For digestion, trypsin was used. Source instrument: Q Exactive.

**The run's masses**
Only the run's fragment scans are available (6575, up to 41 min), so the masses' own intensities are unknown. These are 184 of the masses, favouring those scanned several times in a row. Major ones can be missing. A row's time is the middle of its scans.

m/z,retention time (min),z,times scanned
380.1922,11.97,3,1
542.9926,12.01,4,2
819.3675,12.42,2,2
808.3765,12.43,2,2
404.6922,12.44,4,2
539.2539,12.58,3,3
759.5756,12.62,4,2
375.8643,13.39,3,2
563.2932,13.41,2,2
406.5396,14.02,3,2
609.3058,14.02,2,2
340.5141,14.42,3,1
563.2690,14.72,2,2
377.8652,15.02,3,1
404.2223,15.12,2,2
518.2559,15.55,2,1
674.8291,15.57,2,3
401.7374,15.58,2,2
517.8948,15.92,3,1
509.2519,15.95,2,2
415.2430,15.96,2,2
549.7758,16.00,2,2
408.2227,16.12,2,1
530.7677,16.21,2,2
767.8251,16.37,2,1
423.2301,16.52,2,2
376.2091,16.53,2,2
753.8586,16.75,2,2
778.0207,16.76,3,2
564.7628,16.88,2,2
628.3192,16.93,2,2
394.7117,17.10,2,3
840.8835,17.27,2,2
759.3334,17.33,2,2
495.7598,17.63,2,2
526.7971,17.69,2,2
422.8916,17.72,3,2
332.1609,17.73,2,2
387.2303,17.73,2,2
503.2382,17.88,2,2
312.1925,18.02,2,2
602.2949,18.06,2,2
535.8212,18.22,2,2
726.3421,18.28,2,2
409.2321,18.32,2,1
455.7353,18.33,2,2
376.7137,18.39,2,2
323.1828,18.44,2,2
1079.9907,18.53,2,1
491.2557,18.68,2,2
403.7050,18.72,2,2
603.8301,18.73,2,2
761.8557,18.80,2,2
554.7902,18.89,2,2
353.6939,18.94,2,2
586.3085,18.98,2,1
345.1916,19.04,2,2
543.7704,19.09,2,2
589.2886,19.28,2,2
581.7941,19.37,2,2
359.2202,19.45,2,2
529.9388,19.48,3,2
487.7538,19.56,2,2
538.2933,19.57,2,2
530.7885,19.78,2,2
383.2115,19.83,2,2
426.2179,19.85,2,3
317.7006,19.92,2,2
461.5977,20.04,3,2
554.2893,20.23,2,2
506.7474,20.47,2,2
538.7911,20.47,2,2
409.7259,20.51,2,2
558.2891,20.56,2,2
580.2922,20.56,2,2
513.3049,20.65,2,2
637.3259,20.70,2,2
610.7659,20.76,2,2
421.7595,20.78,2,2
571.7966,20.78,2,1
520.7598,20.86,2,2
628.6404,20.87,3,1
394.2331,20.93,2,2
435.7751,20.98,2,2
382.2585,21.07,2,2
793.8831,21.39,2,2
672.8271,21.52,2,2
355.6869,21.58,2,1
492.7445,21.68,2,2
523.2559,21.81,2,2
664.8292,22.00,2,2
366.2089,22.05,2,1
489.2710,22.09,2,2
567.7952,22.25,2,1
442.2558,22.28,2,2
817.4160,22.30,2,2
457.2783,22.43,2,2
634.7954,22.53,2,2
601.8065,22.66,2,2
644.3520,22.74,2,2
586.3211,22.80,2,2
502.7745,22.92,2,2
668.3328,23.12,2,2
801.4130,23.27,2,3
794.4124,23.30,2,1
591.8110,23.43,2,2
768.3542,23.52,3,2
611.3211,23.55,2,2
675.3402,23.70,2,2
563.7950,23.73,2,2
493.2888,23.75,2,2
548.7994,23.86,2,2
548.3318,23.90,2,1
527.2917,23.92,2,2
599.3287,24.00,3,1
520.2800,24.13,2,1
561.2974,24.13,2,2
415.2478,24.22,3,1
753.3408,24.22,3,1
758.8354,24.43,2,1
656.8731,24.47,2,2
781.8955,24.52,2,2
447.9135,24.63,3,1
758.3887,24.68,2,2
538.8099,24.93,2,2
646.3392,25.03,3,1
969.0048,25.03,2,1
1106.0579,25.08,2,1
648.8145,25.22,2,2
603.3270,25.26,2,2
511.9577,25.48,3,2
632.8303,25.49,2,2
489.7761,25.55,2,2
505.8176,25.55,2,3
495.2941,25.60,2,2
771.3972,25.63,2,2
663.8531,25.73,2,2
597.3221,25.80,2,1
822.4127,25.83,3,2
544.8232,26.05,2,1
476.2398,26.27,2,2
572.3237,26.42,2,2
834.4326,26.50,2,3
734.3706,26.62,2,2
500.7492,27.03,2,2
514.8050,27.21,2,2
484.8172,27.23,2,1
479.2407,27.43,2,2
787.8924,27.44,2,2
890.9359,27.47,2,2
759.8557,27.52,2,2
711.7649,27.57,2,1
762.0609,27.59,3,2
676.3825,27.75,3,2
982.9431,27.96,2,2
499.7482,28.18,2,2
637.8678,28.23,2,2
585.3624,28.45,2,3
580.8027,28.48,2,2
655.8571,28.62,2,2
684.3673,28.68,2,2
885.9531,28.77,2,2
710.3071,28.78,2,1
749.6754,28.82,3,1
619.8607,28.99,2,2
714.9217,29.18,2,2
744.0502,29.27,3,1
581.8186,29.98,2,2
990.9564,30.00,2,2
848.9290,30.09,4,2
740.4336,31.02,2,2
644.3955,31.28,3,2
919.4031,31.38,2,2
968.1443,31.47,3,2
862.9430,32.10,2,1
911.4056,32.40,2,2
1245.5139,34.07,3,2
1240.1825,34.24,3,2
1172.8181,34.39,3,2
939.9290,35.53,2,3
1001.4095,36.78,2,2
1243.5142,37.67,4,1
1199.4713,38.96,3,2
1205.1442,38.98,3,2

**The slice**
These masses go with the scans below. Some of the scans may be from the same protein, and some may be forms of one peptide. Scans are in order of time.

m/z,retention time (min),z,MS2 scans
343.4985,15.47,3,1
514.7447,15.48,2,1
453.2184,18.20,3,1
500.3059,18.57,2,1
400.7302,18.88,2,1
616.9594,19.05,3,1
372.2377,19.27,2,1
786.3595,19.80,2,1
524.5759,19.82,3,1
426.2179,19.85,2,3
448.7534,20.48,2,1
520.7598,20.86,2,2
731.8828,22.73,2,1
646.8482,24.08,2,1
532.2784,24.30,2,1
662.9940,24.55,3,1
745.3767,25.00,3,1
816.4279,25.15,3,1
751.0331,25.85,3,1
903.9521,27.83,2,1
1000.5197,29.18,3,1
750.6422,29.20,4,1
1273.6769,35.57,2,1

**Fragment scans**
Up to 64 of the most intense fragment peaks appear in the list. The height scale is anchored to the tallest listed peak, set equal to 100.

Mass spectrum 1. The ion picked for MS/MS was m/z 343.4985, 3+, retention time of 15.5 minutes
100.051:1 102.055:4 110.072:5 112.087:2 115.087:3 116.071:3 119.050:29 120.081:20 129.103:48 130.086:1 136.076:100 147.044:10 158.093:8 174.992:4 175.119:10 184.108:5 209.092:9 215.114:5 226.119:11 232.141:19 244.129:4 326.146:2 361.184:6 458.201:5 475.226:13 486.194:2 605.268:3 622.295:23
Suggested sequence: YDKFNEGR 99%
What each peak is:
100.051 1 none
102.055 4 immonium E
110.072 5 none
112.087 2 immonium R-NH3
115.087 3 none
116.071 3 none
119.050 29 none
120.081 20 immonium F
129.103 48 none
130.086 1 none
136.076 100 immonium Y
147.044 10 none
158.093 8 y1-NH3
174.992 4 none
175.119 10 y1
184.108 5 none
209.092 9 none
215.114 5 y2-NH3
226.119 11 none
232.141 19 y2
244.129 4 int. DK
326.146 2 b5-NH3²⁺
361.184 6 y3
458.201 5 y4-NH3
475.226 13 y4
486.194 2 none
605.268 3 y5-NH3
622.295 23 y5

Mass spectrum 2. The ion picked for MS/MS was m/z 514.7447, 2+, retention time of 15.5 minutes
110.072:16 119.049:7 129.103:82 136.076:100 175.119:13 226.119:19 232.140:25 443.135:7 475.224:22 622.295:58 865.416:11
Same neutral mass as scan 1, in a different charge state and at about the same time. Recurring here: that scan's y1, y2, y4 and y5.
Suggested sequence: YDKFNEGR 99%
What each peak is:
110.072 16 none
119.049 7 none
129.103 82 none
136.076 100 immonium Y
175.119 13 y1
226.119 19 none
232.140 25 y2
443.135 7 none
475.224 22 y4
622.295 58 y5
865.416 11 y7

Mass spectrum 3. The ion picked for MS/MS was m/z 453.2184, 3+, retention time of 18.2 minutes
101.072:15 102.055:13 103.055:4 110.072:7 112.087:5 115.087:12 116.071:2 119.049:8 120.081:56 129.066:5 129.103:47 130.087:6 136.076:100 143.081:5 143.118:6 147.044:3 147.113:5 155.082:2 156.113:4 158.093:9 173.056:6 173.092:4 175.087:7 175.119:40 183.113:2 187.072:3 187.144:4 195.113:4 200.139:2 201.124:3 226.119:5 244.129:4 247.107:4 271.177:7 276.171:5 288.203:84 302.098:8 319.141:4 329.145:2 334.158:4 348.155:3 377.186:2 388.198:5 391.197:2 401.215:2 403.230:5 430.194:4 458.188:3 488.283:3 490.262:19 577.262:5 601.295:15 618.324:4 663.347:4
Suggested sequence: FKDGEYQSDLR 99%
What each peak is:
101.072 15 immonium Q
102.055 13 immonium E
103.055 4 none
110.072 7 none
112.087 5 immonium R-NH3
115.087 12 none
116.071 2 none
119.049 8 none
120.081 56 immonium F
129.066 5 none
129.103 47 none
130.087 6 none
136.076 100 immonium Y
143.081 5 none
143.118 6 none
147.044 3 none
147.113 5 none
155.082 2 none
156.113 4 none
158.093 9 y1-NH3
173.056 6 int. DG
173.092 4 none
175.087 7 none
175.119 40 y1
183.113 2 none
187.072 3 int. GE
187.144 4 none
195.113 4 none
200.139 2 none
201.124 3 none
226.119 5 none
244.129 4 int. KD
247.107 4 none
271.177 7 y2-NH3
276.171 5 b2
288.203 84 y2
302.098 8 int. DGE
319.141 4 none
329.145 2 none
334.158 4 none
348.155 3 none
377.186 2 none
388.198 5 none
391.197 2 b3
401.215 2 none
403.230 5 y3
430.194 4 int. KDGE
458.188 3 none
488.283 3 none
490.262 19 y4
577.262 5 b5
601.295 15 y5-NH3
618.324 4 y5
663.347 4 none

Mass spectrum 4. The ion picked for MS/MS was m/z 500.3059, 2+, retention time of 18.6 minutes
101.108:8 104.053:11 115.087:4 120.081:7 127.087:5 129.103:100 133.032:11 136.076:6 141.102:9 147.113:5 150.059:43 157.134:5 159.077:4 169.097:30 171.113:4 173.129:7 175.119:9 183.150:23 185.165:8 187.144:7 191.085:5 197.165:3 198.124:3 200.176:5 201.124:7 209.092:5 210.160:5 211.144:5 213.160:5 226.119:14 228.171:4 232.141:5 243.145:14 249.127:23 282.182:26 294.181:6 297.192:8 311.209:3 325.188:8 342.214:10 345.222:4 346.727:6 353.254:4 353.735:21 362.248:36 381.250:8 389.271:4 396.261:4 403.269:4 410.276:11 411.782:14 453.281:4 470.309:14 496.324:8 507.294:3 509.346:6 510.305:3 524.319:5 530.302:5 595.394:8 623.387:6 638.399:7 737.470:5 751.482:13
Suggested sequence: KVNKPAIVM 99%
What each peak is:
101.108 8 a1
104.053 11 immonium M
115.087 4 none
120.081 7 none
127.087 5 none
129.103 100 none
133.032 11 none
136.076 6 none
141.102 9 none
147.113 5 none
150.059 43 y1
157.134 5 none
159.077 4 none
169.097 30 none
171.113 4 none
173.129 7 none
175.119 9 none
183.150 23 none
185.165 8 none
187.144 7 none
191.085 5 none
197.165 3 none
198.124 3 none
200.176 5 a2
201.124 7 none
209.092 5 none
210.160 5 b2-H2O
211.144 5 b2-NH3
213.160 5 none
226.119 14 none
228.171 4 b2
232.141 5 none
243.145 14 none
249.127 23 y2
282.182 26 int. PAI
294.181 6 none
297.192 8 int. KPA
311.209 3 none
325.188 8 b3-NH3
342.214 10 b3
345.222 4 none
346.727 6 none
353.254 4 none
353.735 21 none
362.248 36 none
381.250 8 int. PAIV
389.271 4 none
396.261 4 none
403.269 4 none
410.276 11 int. KPAI
411.782 14 none
453.281 4 b4-NH3
470.309 14 b4
496.324 8 none
507.294 3 none
509.346 6 none
510.305 3 none
524.319 5 none
530.302 5 y5
595.394 8 none
623.387 6 none
638.399 7 b6
737.470 5 none
751.482 13 b7

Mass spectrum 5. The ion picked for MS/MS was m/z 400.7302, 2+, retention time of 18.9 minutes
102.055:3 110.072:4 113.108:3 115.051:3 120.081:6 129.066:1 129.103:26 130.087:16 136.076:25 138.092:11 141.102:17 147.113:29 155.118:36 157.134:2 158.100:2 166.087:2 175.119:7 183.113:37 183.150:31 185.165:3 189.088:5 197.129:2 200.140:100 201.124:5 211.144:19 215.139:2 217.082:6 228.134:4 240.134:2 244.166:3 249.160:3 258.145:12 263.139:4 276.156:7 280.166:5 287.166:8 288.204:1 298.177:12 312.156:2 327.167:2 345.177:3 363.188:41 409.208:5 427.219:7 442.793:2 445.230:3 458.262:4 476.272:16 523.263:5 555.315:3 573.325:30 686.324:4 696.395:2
Suggested sequence: NLPLSEK 99%
What each peak is:
102.055 3 immonium E
110.072 4 none
113.108 3 none
115.051 3 none
120.081 6 none
129.066 1 none
129.103 26 y1-H2O
130.087 16 y1-NH3
136.076 25 none
138.092 11 none
141.102 17 none
147.113 29 y1
155.118 36 none
157.134 2 none
158.100 2 none
166.087 2 none
175.119 7 none
183.113 37 int. LS-H2O
183.150 31 int. LP-CO
185.165 3 none
189.088 5 int. SE-CO
197.129 2 none
200.140 100 a2
201.124 5 int. LS
211.144 19 int. LP
215.139 2 none
217.082 6 int. SE
228.134 4 b2
240.134 2 none
244.166 3 none
249.160 3 none
258.145 12 y2-H2O
263.139 4 none
276.156 7 y2
280.166 5 int. PLS-H2O
287.166 8 y5²⁺
288.204 1 none
298.177 12 int. PLS
312.156 2 none
327.167 2 none
345.177 3 y3-H2O
363.188 41 y3
409.208 5 none
427.219 7 int. PLSE
442.793 2 none
445.230 3 none
458.262 4 y4-H2O
476.272 16 y4
523.263 5 none
555.315 3 y5-H2O
573.325 30 y5
686.324 4 none
696.395 2 none

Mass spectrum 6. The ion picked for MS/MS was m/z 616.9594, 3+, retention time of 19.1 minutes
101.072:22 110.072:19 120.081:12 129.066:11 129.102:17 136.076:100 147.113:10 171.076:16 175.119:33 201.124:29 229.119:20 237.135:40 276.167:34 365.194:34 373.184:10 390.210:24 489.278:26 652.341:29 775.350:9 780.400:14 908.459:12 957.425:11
Suggested sequence: VHQPDNSYQQYVSQR 99%
What each peak is:
101.072 22 immonium Q
110.072 19 immonium H
120.081 12 none
129.066 11 none
129.102 17 none
136.076 100 immonium Y
147.113 10 none
171.076 16 none
175.119 33 y1
201.124 29 none
229.119 20 none
237.135 40 b2
276.167 34 none
365.194 34 b3
373.184 10 y3-NH3
390.210 24 y3
489.278 26 y4
652.341 29 y5
775.350 9 none
780.400 14 y6
908.459 12 y7
957.425 11 none

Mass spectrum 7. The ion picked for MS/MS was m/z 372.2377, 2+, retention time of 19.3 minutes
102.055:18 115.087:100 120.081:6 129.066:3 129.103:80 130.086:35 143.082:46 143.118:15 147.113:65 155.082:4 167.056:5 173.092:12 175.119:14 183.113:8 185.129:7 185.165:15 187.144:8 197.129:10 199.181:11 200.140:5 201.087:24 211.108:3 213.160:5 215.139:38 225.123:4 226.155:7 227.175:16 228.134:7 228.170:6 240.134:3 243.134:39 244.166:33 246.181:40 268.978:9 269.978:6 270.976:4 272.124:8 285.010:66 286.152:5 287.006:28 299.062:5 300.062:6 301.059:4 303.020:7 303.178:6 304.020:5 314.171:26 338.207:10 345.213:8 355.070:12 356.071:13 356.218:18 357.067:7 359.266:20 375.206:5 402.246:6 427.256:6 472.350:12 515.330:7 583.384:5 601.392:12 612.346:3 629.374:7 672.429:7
Suggested sequence: AAEILVK 99%
What each peak is:
102.055 18 immonium E
115.087 100 a2
120.081 6 none
129.066 3 none
129.103 80 y1-H2O
130.086 35 y1-NH3
143.082 46 b2
143.118 15 none
147.113 65 y1
155.082 4 none
167.056 5 none
173.092 12 none
175.119 14 none
183.113 8 none
185.129 7 none
185.165 15 none
187.144 8 none
197.129 10 none
199.181 11 none
200.140 5 none
201.087 24 none
211.108 3 none
213.160 5 none
215.139 38 none
225.123 4 none
226.155 7 none
227.175 16 none
228.134 7 none
228.170 6 y2-H2O
240.134 3 none
243.134 39 none
244.166 33 none
246.181 40 y2
268.978 9 none
269.978 6 none
270.976 4 none
272.124 8 b3
285.010 66 none
286.152 5 none
287.006 28 none
299.062 5 none
300.062 6 none
301.059 4 none
303.020 7 none
303.178 6 none
304.020 5 none
314.171 26 int. AEI
338.207 10 int. EIL-H2O
345.213 8 none
355.070 12 none
356.071 13 none
356.218 18 int. EIL
357.067 7 none
359.266 20 y3
375.206 5 none
402.246 6 none
427.256 6 int. AEIL
472.350 12 y4
515.330 7 none
583.384 5 y5-H2O
601.392 12 y5
612.346 3 none
629.374 7 none
672.429 7 y6

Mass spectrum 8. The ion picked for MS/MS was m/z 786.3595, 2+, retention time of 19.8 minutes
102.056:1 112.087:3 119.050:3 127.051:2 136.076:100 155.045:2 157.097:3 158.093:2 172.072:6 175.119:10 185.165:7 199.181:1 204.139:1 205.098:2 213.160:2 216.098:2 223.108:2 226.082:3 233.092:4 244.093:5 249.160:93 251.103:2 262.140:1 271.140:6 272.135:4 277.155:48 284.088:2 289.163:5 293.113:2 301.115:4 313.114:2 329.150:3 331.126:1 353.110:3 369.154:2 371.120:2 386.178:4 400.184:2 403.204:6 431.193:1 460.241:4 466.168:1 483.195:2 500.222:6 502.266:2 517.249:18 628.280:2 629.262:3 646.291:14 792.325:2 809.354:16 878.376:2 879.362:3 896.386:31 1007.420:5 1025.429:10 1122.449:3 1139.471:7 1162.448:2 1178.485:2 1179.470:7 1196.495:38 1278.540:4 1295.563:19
Suggested sequence: YLVGNESYENNNR 99%
What each peak is:
102.056 1 immonium E
112.087 3 immonium R-NH3
119.050 3 none
127.051 2 none
136.076 100 immonium Y
155.045 2 none
157.097 3 int. VG
158.093 2 y1-NH3
172.072 6 int. GN
175.119 10 y1
185.165 7 int. LV-CO
199.181 1 none
204.139 1 none
205.098 2 none
213.160 2 int. LV
216.098 2 int. NE-CO
223.108 2 int. SY-CO
226.082 3 int. NE-H2O
233.092 4 int. SY-H2O
244.093 5 int. NE
249.160 93 a2
251.103 2 int. SY
262.140 1 none
271.140 6 int. VGN
272.135 4 y2-NH3
277.155 48 b2
284.088 2 none
289.163 5 y2
293.113 2 int. YE
301.115 4 int. GNE
313.114 2 int. NES-H2O
329.150 3 none
331.126 1 int. NES
353.110 3 none
369.154 2 none
371.120 2 none
386.178 4 y3-NH3
400.184 2 int. VGNE
403.204 6 y3
431.193 1 none
460.241 4 none
466.168 1 none
483.195 2 none
500.222 6 y4-NH3
502.266 2 none
517.249 18 y4
628.280 2 y5-H2O
629.262 3 y5-NH3
646.291 14 y5
792.325 2 y6-NH3
809.354 16 y6
878.376 2 y7-H2O
879.362 3 y7-NH3
896.386 31 y7
1007.420 5 y8-H2O
1025.429 10 y8
1122.449 3 y9-NH3
1139.471 7 y9
1162.448 2 none
1178.485 2 y10-H2O
1179.470 7 y10-NH3
1196.495 38 y10
1278.540 4 y11-NH3
1295.563 19 y11

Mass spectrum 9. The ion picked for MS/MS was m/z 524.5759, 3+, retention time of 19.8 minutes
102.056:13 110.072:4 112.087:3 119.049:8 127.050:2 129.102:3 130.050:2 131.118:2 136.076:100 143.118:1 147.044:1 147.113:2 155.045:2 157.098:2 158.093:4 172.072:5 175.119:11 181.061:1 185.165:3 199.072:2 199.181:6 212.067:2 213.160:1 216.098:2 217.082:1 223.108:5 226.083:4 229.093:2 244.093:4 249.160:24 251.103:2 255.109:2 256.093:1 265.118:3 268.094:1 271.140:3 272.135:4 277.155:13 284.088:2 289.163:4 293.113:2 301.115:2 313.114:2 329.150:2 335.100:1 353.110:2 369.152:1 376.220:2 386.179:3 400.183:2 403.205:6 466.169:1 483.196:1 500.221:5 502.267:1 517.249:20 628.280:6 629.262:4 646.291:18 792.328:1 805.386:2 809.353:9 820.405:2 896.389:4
Same neutral mass as scan 8, in a different charge state and at about the same time. The peaks in common include that scan's b2, y1, y2, y3, y4, y5, y6 and y7.
Suggested sequence: YLVGNESYENNNR 99%
What each peak is:
102.056 13 immonium E
110.072 4 none
112.087 3 immonium R-NH3
119.049 8 none
127.050 2 none
129.102 3 int. VG-CO
130.050 2 none
131.118 2 none
136.076 100 immonium Y
143.118 1 none
147.044 1 none
147.113 2 none
155.045 2 none
157.098 2 int. VG
158.093 4 y1-NH3
172.072 5 int. GN
175.119 11 y1
181.061 1 none
185.165 3 int. LV-CO
199.072 2 int. ES-H2O
199.181 6 none
212.067 2 none
213.160 1 int. LV
216.098 2 int. NE-CO
217.082 1 int. ES
223.108 5 int. SY-CO
226.083 4 int. NE-H2O
229.093 2 int. NN
244.093 4 int. NE
249.160 24 a2
251.103 2 int. SY
255.109 2 none
256.093 1 none
265.118 3 int. YE-CO
268.094 1 none
271.140 3 int. VGN
272.135 4 y2-NH3
277.155 13 b2
284.088 2 none
289.163 4 y2
293.113 2 int. YE
301.115 2 int. GNE
313.114 2 none
329.150 2 none
335.100 1 none
353.110 2 none
369.152 1 none
376.220 2 b3
386.179 3 y3-NH3
400.183 2 int. VGNE
403.205 6 y3
466.169 1 none
483.196 1 none
500.221 5 y4-NH3
502.267 1 none
517.249 20 y4
628.280 6 y5-H2O
629.262 4 y5-NH3
646.291 18 y5
792.328 1 y6-NH3
805.386 2 none
809.353 9 y6
820.405 2 none
896.389 4 y7

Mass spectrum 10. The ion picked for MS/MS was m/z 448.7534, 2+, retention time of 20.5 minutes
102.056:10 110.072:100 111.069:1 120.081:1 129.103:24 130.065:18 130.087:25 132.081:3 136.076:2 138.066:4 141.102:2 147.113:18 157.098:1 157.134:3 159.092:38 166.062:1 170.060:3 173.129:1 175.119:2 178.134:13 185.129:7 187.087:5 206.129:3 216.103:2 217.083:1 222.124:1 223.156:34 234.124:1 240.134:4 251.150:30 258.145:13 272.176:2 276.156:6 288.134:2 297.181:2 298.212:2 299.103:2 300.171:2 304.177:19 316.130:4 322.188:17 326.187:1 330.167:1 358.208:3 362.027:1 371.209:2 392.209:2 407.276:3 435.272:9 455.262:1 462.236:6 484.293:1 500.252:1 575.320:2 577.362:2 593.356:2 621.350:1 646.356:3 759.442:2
Suggested sequence: HLALWEK 99%
What each peak is:
102.056 10 immonium E
110.072 100 immonium H
111.069 1 none
120.081 1 none
129.103 24 y1-H2O
130.065 18 none
130.087 25 y1-NH3
132.081 3 none
136.076 2 none
138.066 4 none
141.102 2 none
147.113 18 y1
157.098 1 none
157.134 3 int. LA-CO
159.092 38 immonium W
166.062 1 none
170.060 3 none
173.129 1 none
175.119 2 none
178.134 13 none
185.129 7 int. LA
187.087 5 none
206.129 3 none
216.103 2 none
217.083 1 none
222.124 1 none
223.156 34 a2
234.124 1 none
240.134 4 none
251.150 30 b2
258.145 13 y2-H2O
272.176 2 int. LW-CO
276.156 6 y2
288.134 2 int. WE-CO
297.181 2 none
298.212 2 int. LAL
299.103 2 none
300.171 2 int. LW
304.177 19 b3-H2O
316.130 4 int. WE
322.188 17 b3
326.187 1 none
330.167 1 none
358.208 3 none
362.027 1 none
371.209 2 int. ALW
392.209 2 none
407.276 3 a4
435.272 9 b4
455.262 1 none
462.236 6 y3
484.293 1 int. LALW
500.252 1 int. ALWE
575.320 2 y4
577.362 2 none
593.356 2 a5
621.350 1 b5
646.356 3 y5
759.442 2 y6

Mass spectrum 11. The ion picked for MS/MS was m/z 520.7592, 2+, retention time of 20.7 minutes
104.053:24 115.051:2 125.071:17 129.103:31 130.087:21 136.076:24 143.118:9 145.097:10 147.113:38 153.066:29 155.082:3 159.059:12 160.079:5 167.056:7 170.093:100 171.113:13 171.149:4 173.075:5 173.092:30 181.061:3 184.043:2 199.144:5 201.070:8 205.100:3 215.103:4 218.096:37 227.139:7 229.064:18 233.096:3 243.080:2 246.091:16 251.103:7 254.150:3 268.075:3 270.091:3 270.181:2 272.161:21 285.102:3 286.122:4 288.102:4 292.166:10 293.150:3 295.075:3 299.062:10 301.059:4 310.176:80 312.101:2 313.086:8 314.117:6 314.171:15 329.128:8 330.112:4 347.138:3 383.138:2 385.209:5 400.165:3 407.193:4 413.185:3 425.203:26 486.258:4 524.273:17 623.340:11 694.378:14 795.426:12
Suggested sequence: NMTAVVDYK 99%
What each peak is:
104.053 24 immonium M
115.051 2 none
125.071 17 none
129.103 31 y1-H2O
130.087 21 y1-NH3
136.076 24 immonium Y
143.118 9 int. AV-CO
145.097 10 int. TA-CO
147.113 38 y1
153.066 29 none
155.082 3 int. TA-H2O
159.059 12 none
160.079 5 none
167.056 7 none
170.093 100 none
171.113 13 int. AV
171.149 4 int. VV-CO
173.075 5 none
173.092 30 int. TA
181.061 3 none
184.043 2 none
199.144 5 int. VV
201.070 8 none
205.100 3 int. MT-CO
215.103 4 int. VD
218.096 37 a2
227.139 7 none
229.064 18 b2-NH3
233.096 3 int. MT
243.080 2 none
246.091 16 b2
251.103 7 none
254.150 3 int. TAV-H2O
268.075 3 none
270.091 3 none
270.181 2 int. AVV
272.161 21 int. TAV
285.102 3 none
286.122 4 none
288.102 4 none
292.166 10 y2-H2O
293.150 3 y2-NH3
295.075 3 none
299.062 10 none
301.059 4 none
310.176 80 y2
312.101 2 none
313.086 8 none
314.117 6 none
314.171 15 int. VVD
329.128 8 b3-H2O
330.112 4 b3-NH3
347.138 3 b3
383.138 2 none
385.209 5 int. AVVD
400.165 3 b4-H2O
407.193 4 y3-H2O
413.185 3 none
425.203 26 y3
486.258 4 none
524.273 17 y4
623.340 11 y5
694.378 14 y6
795.426 12 y7

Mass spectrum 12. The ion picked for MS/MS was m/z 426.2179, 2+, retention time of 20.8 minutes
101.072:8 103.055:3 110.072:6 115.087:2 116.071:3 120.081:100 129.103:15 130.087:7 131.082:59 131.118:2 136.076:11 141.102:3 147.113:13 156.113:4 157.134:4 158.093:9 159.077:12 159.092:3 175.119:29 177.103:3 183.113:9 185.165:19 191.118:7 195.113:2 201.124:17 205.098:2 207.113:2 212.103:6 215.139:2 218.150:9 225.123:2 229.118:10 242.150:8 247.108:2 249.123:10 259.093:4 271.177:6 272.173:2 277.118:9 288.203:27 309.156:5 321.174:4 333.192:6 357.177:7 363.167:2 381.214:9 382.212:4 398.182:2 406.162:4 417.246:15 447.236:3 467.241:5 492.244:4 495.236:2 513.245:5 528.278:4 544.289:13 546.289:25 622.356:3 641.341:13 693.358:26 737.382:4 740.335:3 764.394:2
Suggested sequence: SAFEELR 99%
What each peak is:
101.072 8 none
103.055 3 none
110.072 6 none
115.087 2 none
116.071 3 none
120.081 100 immonium F
129.103 15 none
130.087 7 none
131.082 59 a2
131.118 2 none
136.076 11 none
141.102 3 none
147.113 13 none
156.113 4 none
157.134 4 none
158.093 9 y1-NH3
159.077 12 b2
159.092 3 none
175.119 29 y1
177.103 3 none
183.113 9 none
185.165 19 none
191.118 7 none
195.113 2 none
201.124 17 none
205.098 2 none
207.113 2 none
212.103 6 none
215.139 2 none
218.150 9 none
225.123 2 none
229.118 10 none
242.150 8 none
247.108 2 none
249.123 10 int. FE-CO
259.093 4 int. EE
271.177 6 y2-NH3
272.173 2 none
277.118 9 int. FE
288.203 27 y2
309.156 5 none
321.174 4 none
333.192 6 none
357.177 7 none
363.167 2 none
381.214 9 none
382.212 4 none
398.182 2 none
406.162 4 int. FEE
417.246 15 y3
447.236 3 none
467.241 5 none
492.244 4 none
495.236 2 none
513.245 5 none
528.278 4 y4-H2O
544.289 13 none
546.289 25 y4
622.356 3 none
641.341 13 none
693.358 26 y5
737.382 4 none
740.335 3 none
764.394 2 y6

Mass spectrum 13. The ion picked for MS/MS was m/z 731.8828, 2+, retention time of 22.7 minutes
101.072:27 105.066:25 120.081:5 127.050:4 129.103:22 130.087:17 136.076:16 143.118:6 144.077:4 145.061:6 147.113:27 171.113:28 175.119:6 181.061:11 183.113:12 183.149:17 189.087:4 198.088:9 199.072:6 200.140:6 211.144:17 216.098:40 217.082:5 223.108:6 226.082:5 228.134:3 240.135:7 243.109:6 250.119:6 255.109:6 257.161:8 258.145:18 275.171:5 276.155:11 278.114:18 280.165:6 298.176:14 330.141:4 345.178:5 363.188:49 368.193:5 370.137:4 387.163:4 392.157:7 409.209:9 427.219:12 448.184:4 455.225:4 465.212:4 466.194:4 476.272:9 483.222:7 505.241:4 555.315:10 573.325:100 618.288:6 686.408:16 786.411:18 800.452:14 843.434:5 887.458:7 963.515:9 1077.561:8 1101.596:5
Against scan 5, this peptide measures about 662.31 Da heavier. Shared peaks include scan 5's y1, y2, y3, y4 and y5.
Suggested sequence: IGSQNYNLPLSEK 99%
What each peak is:
101.072 27 immonium Q
105.066 25 none
120.081 5 none
127.050 4 int. GS-H2O
129.103 22 y1-H2O
130.087 17 y1-NH3
136.076 16 immonium Y
143.118 6 a2
144.077 4 none
145.061 6 int. GS
147.113 27 y1
171.113 28 b2
175.119 6 none
181.061 11 none
183.113 12 none
183.149 17 int. LP-CO
189.087 4 int. SE-CO
198.088 9 int. SQ-H2O
199.072 6 int. SE-H2O
200.140 6 int. NL-CO
211.144 17 int. LP
216.098 40 int. SQ
217.082 5 int. SE
223.108 6 none
226.082 5 none
228.134 3 int. NL
240.135 7 b3-H2O
243.109 6 int. QN
250.119 6 int. NY-CO
255.109 6 none
257.161 8 none
258.145 18 b3
275.171 5 none
276.155 11 y2
278.114 18 int. NY
280.165 6 int. PLS-H2O
298.176 14 int. PLS
330.141 4 int. SQN
345.178 5 y3-H2O
363.188 49 y3
368.193 5 b4-H2O
370.137 4 none
387.163 4 int. GSQN
392.157 7 int. NYN
409.209 9 none
427.219 12 int. PLSE
448.184 4 none
455.225 4 none
465.212 4 none
466.194 4 none
476.272 9 y4
483.222 7 b5-NH3
505.241 4 int. NYNL
555.315 10 y5-H2O
573.325 100 y5
618.288 6 none
686.408 16 y6
786.411 18 none
800.452 14 y7
843.434 5 none
887.458 7 none
963.515 9 y8
1077.561 8 y9
1101.596 5 none

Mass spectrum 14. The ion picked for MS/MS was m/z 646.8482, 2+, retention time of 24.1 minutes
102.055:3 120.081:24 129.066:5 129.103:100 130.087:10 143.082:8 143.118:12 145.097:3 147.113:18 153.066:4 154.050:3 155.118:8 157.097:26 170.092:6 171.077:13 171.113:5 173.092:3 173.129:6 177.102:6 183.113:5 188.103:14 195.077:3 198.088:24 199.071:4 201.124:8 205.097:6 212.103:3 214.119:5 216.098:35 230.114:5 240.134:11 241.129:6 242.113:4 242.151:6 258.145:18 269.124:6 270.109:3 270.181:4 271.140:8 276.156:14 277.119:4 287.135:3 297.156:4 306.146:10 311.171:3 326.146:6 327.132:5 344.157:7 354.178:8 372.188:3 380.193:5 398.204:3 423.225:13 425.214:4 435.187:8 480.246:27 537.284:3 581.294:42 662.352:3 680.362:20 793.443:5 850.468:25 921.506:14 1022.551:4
Suggested sequence: GVNTAGLVTGFEK 99%
What each peak is:
102.055 3 immonium E
120.081 24 immonium F
129.066 5 int. AG
129.103 100 a2
130.087 10 y1-NH3
143.082 8 none
143.118 12 int. GL-CO
145.097 3 int. TA-CO
147.113 18 y1
153.066 4 none
154.050 3 none
155.118 8 none
157.097 26 b2
170.092 6 none
171.077 13 none
171.113 5 int. GL
173.092 3 int. TA
173.129 6 int. VT-CO
177.102 6 int. GF-CO
183.113 5 int. VT-H2O
188.103 14 int. NT-CO
195.077 3 none
198.088 24 int. NT-H2O
199.071 4 none
201.124 8 int. VT
205.097 6 int. GF
212.103 3 int. TAG-H2O
214.119 5 int. VN
216.098 35 int. NT
230.114 5 int. TAG
240.134 11 none
241.129 6 none
242.113 4 none
242.151 6 int. AGL
258.145 18 y2-H2O
269.124 6 int. NTA-H2O
270.109 3 none
270.181 4 int. GLV
271.140 8 b3
276.156 14 y2
277.119 4 int. FE
287.135 3 int. NTA
297.156 4 none
306.146 10 int. TGF
311.171 3 none
326.146 6 none
327.132 5 none
344.157 7 int. NTAG
354.178 8 b4-H2O
372.188 3 b4
380.193 5 none
398.204 3 none
423.225 13 y3
425.214 4 b5-H2O
435.187 8 int. TGFE
480.246 27 y4
537.284 3 none
581.294 42 y5
662.352 3 y6-H2O
680.362 20 y6
793.443 5 y7
850.468 25 y8
921.506 14 y9
1022.551 4 y10

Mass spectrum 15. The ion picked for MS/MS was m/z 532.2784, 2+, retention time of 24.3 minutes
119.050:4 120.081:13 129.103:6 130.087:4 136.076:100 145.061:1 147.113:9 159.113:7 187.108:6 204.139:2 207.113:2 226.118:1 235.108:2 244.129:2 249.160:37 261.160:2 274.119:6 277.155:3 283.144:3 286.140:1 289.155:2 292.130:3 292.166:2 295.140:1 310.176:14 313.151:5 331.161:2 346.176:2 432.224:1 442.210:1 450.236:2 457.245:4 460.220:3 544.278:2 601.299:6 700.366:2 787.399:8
Suggested sequence: YISVGSFYK 99%
What each peak is:
119.050 4 none
120.081 13 immonium F
129.103 6 y1-H2O
130.087 4 y1-NH3
136.076 100 immonium Y
145.061 1 int. GS
147.113 9 y1
159.113 7 int. SV-CO
187.108 6 int. SV
204.139 2 none
207.113 2 int. SF-CO
226.118 1 int. SVG-H2O
235.108 2 int. SF
244.129 2 int. SVG
249.160 37 a2
261.160 2 none
274.119 6 int. GSF-H2O
277.155 3 b2
283.144 3 none
286.140 1 none
289.155 2 none
292.130 3 int. GSF
292.166 2 y2-H2O
295.140 1 none
310.176 14 y2
313.151 5 none
331.161 2 int. SVGS
346.176 2 b3-H2O
432.224 1 none
442.210 1 none
450.236 2 none
457.245 4 y3
460.220 3 none
544.278 2 y4
601.299 6 y5
700.366 2 y6
787.399 8 y7

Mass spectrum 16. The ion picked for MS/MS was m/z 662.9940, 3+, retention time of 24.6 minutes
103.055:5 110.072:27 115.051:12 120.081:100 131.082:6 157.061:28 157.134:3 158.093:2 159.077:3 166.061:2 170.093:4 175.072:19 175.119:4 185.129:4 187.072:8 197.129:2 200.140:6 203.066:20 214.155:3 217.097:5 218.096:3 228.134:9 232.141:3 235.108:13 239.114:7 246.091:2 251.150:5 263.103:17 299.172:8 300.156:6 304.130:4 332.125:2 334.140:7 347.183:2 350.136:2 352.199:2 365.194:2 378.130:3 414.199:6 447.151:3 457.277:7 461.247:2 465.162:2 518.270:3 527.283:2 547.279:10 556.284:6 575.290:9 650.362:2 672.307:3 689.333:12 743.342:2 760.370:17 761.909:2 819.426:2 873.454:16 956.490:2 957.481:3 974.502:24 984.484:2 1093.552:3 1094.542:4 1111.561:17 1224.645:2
Suggested sequence: SDFDALNIHTLANGGTQGR 99%
What each peak is:
103.055 5 none
110.072 27 immonium H
115.051 12 int. GG
120.081 100 immonium F
131.082 6 int. GT-CO
157.061 28 none
157.134 3 int. AL-CO
158.093 2 y1-NH3
159.077 3 int. GT
166.061 2 none
170.093 4 none
175.072 19 a2
175.119 4 y1
185.129 4 int. AL
187.072 8 int. DA
197.129 2 none
200.140 6 int. LN-CO
203.066 20 b2
214.155 3 none
217.097 5 none
218.096 3 none
228.134 9 int. LN
232.141 3 y2
235.108 13 int. DF-CO
239.114 7 int. HT
246.091 2 none
251.150 5 int. IH
263.103 17 int. DF
299.172 8 int. ALN
300.156 6 int. DAL
304.130 4 none
332.125 2 b3-H2O
334.140 7 int. FDA
347.183 2 none
350.136 2 b3
352.199 2 int. IHT
365.194 2 int. NIH
378.130 3 int. DFD
414.199 6 int. DALN
447.151 3 b4-H2O
457.277 7 none
461.247 2 y4
465.162 2 b4
518.270 3 y5
527.283 2 none
547.279 10 y11-H2O²⁺
556.284 6 y11²⁺
575.290 9 y6
650.362 2 none
672.307 3 y7-NH3
689.333 12 y7
743.342 2 y8-NH3
760.370 17 y8
761.909 2 y15²⁺
819.426 2 y16²⁺
873.454 16 y9
956.490 2 y10-H2O
957.481 3 y10-NH3
974.502 24 y10
984.484 2 none
1093.552 3 y11-H2O
1094.542 4 y11-NH3
1111.561 17 y11
1224.645 2 y12

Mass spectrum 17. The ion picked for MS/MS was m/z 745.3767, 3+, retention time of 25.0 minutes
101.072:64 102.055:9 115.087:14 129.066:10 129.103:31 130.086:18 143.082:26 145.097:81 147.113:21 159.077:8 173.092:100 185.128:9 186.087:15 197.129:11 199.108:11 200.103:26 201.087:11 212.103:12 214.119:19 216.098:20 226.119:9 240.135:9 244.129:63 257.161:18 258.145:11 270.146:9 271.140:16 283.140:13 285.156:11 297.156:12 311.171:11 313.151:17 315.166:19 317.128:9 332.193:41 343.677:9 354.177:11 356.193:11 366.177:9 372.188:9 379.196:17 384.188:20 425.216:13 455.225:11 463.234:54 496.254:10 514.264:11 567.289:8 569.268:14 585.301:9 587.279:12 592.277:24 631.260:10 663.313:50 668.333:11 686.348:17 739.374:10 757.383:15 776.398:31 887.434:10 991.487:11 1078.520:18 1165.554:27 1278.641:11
Suggested sequence: TAAASAGGVAAQLSSSQLAEMGQK 99%
What each peak is:
101.072 64 immonium Q
102.055 9 immonium E
115.087 14 int. AA-CO
129.066 10 int. AG
129.103 31 y1-H2O
130.086 18 y1-NH3
143.082 26 int. AA
145.097 81 a2
147.113 21 y1
159.077 8 int. AS
173.092 100 b2
185.128 9 int. LA
186.087 15 int. GQ
197.129 11 none
199.108 11 none
200.103 26 int. AQ
201.087 11 int. AE
212.103 12 none
214.119 19 int. AAA
216.098 20 int. SQ
226.119 9 b3-H2O
240.135 9 none
244.129 63 b3
257.161 18 y2-H2O
258.145 11 y2-NH3
270.146 9 none
271.140 16 int. AAQ
283.140 13 none
285.156 11 int. AGGV
297.156 12 b4-H2O
311.171 11 none
313.151 17 none
315.166 19 b4
317.128 9 int. MGQ
332.193 41 y3
343.677 9 none
354.177 11 none
356.193 11 none
366.177 9 none
372.188 9 none
379.196 17 none
384.188 20 b5-H2O
425.216 13 none
455.225 11 b6-H2O
463.234 54 y4
496.254 10 none
514.264 11 none
567.289 8 none
569.268 14 b8-H2O
585.301 9 none
587.279 12 b8
592.277 24 y5
631.260 10 none
663.313 50 y6
668.333 11 b9-H2O
686.348 17 b9
739.374 10 y14²⁺
757.383 15 b10
776.398 31 y7
887.434 10 y8-NH3
991.487 11 y9
1078.520 18 y10
1165.554 27 y11
1278.641 11 y12

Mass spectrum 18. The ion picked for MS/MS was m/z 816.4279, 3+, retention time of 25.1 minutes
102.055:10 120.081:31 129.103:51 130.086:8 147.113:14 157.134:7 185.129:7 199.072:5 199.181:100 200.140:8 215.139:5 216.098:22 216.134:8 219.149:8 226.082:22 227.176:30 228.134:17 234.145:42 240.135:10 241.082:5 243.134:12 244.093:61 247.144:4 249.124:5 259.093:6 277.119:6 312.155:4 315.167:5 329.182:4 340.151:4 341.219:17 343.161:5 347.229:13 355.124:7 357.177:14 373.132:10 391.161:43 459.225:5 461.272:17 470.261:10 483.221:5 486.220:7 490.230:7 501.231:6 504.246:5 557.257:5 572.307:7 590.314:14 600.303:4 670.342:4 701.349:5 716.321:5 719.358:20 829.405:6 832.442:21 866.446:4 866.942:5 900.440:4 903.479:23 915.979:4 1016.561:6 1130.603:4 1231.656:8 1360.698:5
Suggested sequence: LINEFVGGEKETNLALEENISK 99%
What each peak is:
102.055 10 immonium E
120.081 31 immonium F
129.103 51 y1-H2O
130.086 8 y1-NH3
147.113 14 y1
157.134 7 int. LA-CO
185.129 7 int. LA
199.072 5 none
199.181 100 a2
200.140 8 int. IN-CO
215.139 5 int. LE-CO
216.098 22 int. TN
216.134 8 y2-H2O
219.149 8 int. FV-CO
226.082 22 int. NE-H2O
227.176 30 b2
228.134 17 int. IN
234.145 42 y2
240.135 10 none
241.082 5 int. EE-H2O
243.134 12 int. LE
244.093 61 int. NE
247.144 4 int. FV
249.124 5 int. EF-CO
259.093 6 int. EE
277.119 6 int. EF
312.155 4 none
315.167 5 int. GEK
329.182 4 int. TNL
340.151 4 none
341.219 17 b3
343.161 5 int. VGGE
347.229 13 y3
355.124 7 none
357.177 14 int. INE
373.132 10 none
391.161 43 int. NEF
459.225 5 none
461.272 17 y4
470.261 10 b4
483.221 5 none
486.220 7 int. LEEN
490.230 7 int. NEFV
501.231 6 none
504.246 5 int. INEF
557.257 5 none
572.307 7 y5-H2O
590.314 14 y5
600.303 4 b5-NH3
670.342 4 none
701.349 5 y6-H2O
716.321 5 none
719.358 20 y6
829.405 6 none
832.442 21 y7
866.446 4 y16²⁺
866.942 5 y16²⁺ iso1
900.440 4 none
903.479 23 y8
915.979 4 y17²⁺
1016.561 6 y9
1130.603 4 y10
1231.656 8 y11
1360.698 5 y12

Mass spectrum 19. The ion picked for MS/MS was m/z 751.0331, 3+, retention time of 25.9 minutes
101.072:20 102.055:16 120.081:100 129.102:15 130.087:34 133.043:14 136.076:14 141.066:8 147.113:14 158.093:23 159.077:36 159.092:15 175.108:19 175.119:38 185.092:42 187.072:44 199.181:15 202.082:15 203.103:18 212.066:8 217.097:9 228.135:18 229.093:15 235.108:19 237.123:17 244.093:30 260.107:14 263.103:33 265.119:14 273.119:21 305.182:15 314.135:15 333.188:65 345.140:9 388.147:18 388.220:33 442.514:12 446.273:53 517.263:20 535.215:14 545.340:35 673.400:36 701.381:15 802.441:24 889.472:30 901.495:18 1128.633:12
Suggested sequence: FDSNAC(cam)VLLNNNSEQVIGTR 90%
What each peak is:
101.072 20 immonium Q
102.055 16 immonium E
120.081 100 immonium F
129.102 15 none
130.087 34 none
133.043 14 immonium C(cam)
136.076 14 none
141.066 8 int. GT-H2O
147.113 14 none
158.093 23 y1-NH3
159.077 36 int. GT
159.092 15 none
175.108 19 none
175.119 38 y1
185.092 42 none
187.072 44 none
199.181 15 none
202.082 15 int. SN
203.103 18 none
212.066 8 none
217.097 9 none
228.135 18 int. LN
229.093 15 int. NN
235.108 19 a2
237.123 17 none
244.093 30 none
260.107 14 int. C(cam)V
263.103 33 b2
265.119 14 none
273.119 21 int. SNA
305.182 15 none
314.135 15 none
333.188 65 y3
345.140 9 int. SEQ
388.147 18 int. DSNA
388.220 33 none
442.514 12 none
446.273 53 y4
517.263 20 none
535.215 14 b5
545.340 35 y5
673.400 36 y6
701.381 15 none
802.441 24 y7
889.472 30 y8
901.495 18 none
1128.633 12 none

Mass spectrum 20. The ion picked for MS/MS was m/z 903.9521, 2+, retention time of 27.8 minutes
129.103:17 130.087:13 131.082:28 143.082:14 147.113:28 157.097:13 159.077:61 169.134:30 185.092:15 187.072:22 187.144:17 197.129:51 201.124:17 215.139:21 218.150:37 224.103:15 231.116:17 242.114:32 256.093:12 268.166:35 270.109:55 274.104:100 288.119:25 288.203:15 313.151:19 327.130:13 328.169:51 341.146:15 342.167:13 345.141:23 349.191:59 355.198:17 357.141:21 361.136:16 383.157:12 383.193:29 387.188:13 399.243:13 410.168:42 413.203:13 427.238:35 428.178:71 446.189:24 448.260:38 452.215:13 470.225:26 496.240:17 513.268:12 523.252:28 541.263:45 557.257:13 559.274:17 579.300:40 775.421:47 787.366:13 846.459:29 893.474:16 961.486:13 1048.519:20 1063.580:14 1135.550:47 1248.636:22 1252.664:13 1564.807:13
Suggested sequence: SADATLLSSDAPVMVMAK 99%
What each peak is:
129.103 17 y1-H2O
130.087 13 y1-NH3
131.082 28 a2
143.082 14 none
147.113 28 y1
157.097 13 none
159.077 61 b2
169.134 30 int. PV-CO
185.092 15 none
187.072 22 int. AD
187.144 17 int. TL-CO
197.129 51 int. PV
201.124 17 y2-NH3
215.139 21 int. TL
218.150 37 y2
224.103 15 none
231.116 17 int. VM
242.114 32 none
256.093 12 b3-H2O
268.166 35 int. APV
270.109 55 int. DAT-H2O
274.104 100 b3
288.119 25 int. DAT
288.203 15 none
313.151 19 none
327.130 13 b4-H2O
328.169 51 int. PVM
341.146 15 none
342.167 13 none
345.141 23 b4
349.191 59 y3
355.198 17 none
357.141 21 none
361.136 16 int. SSDA
383.157 12 none
383.193 29 int. DAPV
387.188 13 none
399.243 13 none
410.168 42 none
413.203 13 none
427.238 35 int. PVMV
428.178 71 b5-H2O
446.189 24 b5
448.260 38 y4
452.215 13 none
470.225 26 none
496.240 17 none
513.268 12 none
523.252 28 none
541.263 45 b6-H2O
557.257 13 none
559.274 17 b6
579.300 40 y5
775.421 47 y7
787.366 13 none
846.459 29 y8
893.474 16 none
961.486 13 y9
1048.519 20 y10
1063.580 14 none
1135.550 47 y11
1248.636 22 y12
1252.664 13 none
1564.807 13 none

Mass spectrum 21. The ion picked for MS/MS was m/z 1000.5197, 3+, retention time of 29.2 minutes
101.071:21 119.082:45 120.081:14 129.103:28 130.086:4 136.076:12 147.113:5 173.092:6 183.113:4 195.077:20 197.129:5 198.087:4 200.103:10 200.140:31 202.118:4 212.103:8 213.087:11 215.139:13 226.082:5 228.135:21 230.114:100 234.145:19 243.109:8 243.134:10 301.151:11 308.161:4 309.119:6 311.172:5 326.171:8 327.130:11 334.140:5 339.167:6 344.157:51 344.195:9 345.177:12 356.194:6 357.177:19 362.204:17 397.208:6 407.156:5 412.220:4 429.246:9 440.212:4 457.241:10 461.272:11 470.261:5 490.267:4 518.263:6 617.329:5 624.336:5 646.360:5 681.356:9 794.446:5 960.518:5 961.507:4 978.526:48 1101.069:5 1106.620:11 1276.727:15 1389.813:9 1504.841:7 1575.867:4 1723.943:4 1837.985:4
Suggested sequence: TQNIELTAQYDFADLGLKPSLGYVQSK 99%
What each peak is:
101.071 21 immonium Q
119.082 45 none
120.081 14 immonium F
129.103 28 y1-H2O
130.086 4 y1-NH3
136.076 12 immonium Y
147.113 5 y1
173.092 6 y3-NH3²⁺
183.113 4 none
195.077 20 none
197.129 5 int. LT-H2O
198.087 4 none
200.103 10 int. AQ
200.140 31 int. NI-CO
202.118 4 a2
212.103 8 b2-H2O
213.087 11 b2-NH3
215.139 13 int. LT
226.082 5 none
228.135 21 int. NI
230.114 100 b2
234.145 19 y2
243.109 8 int. QN
243.134 10 int. IE
301.151 11 int. TAQ
308.161 4 none
309.119 6 none
311.172 5 none
326.171 8 none
327.130 11 b3-NH3
334.140 5 int. DFA
339.167 6 int. NIE-H2O
344.157 51 b3
344.195 9 y3-H2O
345.177 12 y3-NH3
356.194 6 int. QNI
357.177 19 int. NIE
362.204 17 y3
397.208 6 none
407.156 5 int. QYD
412.220 4 none
429.246 9 a4
440.212 4 b4-NH3
457.241 10 b4
461.272 11 y4
470.261 5 int. NIEL
490.267 4 none
518.263 6 int. PSLGY
617.329 5 int. PSLGYV
624.336 5 y5
646.360 5 none
681.356 9 y6
794.446 5 y7
960.518 5 y9-H2O
961.507 4 y9-NH3
978.526 48 y9
1101.069 5 none
1106.620 11 y10
1276.727 15 y12
1389.813 9 y13
1504.841 7 y14
1575.867 4 y15
1723.943 4 none
1837.985 4 y17

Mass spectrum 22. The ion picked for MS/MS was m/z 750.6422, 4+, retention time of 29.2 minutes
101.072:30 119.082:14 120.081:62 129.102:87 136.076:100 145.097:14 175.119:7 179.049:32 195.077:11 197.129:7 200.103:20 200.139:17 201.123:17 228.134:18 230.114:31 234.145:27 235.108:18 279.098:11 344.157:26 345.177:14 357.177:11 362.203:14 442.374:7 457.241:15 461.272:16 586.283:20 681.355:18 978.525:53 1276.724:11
Same neutral mass as scan 21, at another charge and at about the same time. Recurring here: scan 21's b3, b4, y2, y3, y4, y6, y9 and y12.
Suggested sequence: TQNIELTAQYDFADLGLKPSLGYVQSK 90%
What each peak is:
101.072 30 immonium Q
119.082 14 none
120.081 62 immonium F
129.102 87 y1-H2O
136.076 100 immonium Y
145.097 14 none
175.119 7 none
179.049 32 none
195.077 11 none
197.129 7 none
200.103 20 int. AQ
200.139 17 int. NI-CO
201.123 17 int. SL
228.134 18 int. NI
230.114 31 b2
234.145 27 y2
235.108 18 none
279.098 11 int. YD
344.157 26 b3
345.177 14 y3-NH3
357.177 11 int. NIE
362.203 14 y3
442.374 7 none
457.241 15 b4
461.272 16 y4
586.283 20 b5
681.355 18 y6
978.525 53 y9
1276.724 11 y12

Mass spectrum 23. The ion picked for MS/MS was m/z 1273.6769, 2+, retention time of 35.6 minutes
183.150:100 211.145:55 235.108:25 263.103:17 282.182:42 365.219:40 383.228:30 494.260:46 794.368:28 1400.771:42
Suggested sequence: DFTPIATTIADPVVLVVNADSPYK 60% / something unlisted 40%
What each peak is:
183.150 100 none
211.145 55 none
235.108 25 a2
263.103 17 b2
282.182 42 int. PIA
365.219 40 none
383.228 30 int. TPIA
494.260 46 y4
794.368 28 y7
1400.771 42 y13

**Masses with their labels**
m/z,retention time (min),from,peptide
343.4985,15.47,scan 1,YDKFNEGR
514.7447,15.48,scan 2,YDKFNEGR
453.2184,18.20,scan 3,FKDGEYQSDLR
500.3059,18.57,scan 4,KVNKPAIVM
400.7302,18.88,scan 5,NLPLSEK
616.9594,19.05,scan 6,VHQPDNSYQQYVSQR
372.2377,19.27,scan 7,AAEILVK
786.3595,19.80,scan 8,YLVGNESYENNNR
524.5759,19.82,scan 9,YLVGNESYENNNR
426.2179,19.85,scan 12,SAFEELR
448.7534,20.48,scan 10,HLALWEK
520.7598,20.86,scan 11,NMTAVVDYK
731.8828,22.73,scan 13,IGSQNYNLPLSEK
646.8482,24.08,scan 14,GVNTAGLVTGFEK
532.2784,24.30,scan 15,YISVGSFYK
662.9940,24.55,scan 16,SDFDALNIHTLANGGTQGR
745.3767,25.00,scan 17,TAAASAGGVAAQLSSSQLAEMGQK
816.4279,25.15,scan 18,LINEFVGGEKETNLALEENISK
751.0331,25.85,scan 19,FDSNAC(cam)VLLNNNSEQVIGTR
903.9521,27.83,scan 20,SADATLLSSDAPVMVMAK
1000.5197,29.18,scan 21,TQNIELTAQYDFADLGLKPSLGYVQSK
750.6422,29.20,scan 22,TQNIELTAQYDFADLGLKPSLGYVQSK
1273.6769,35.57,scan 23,DFTPIATTIADPVVLVVNADSPYK (uncertain)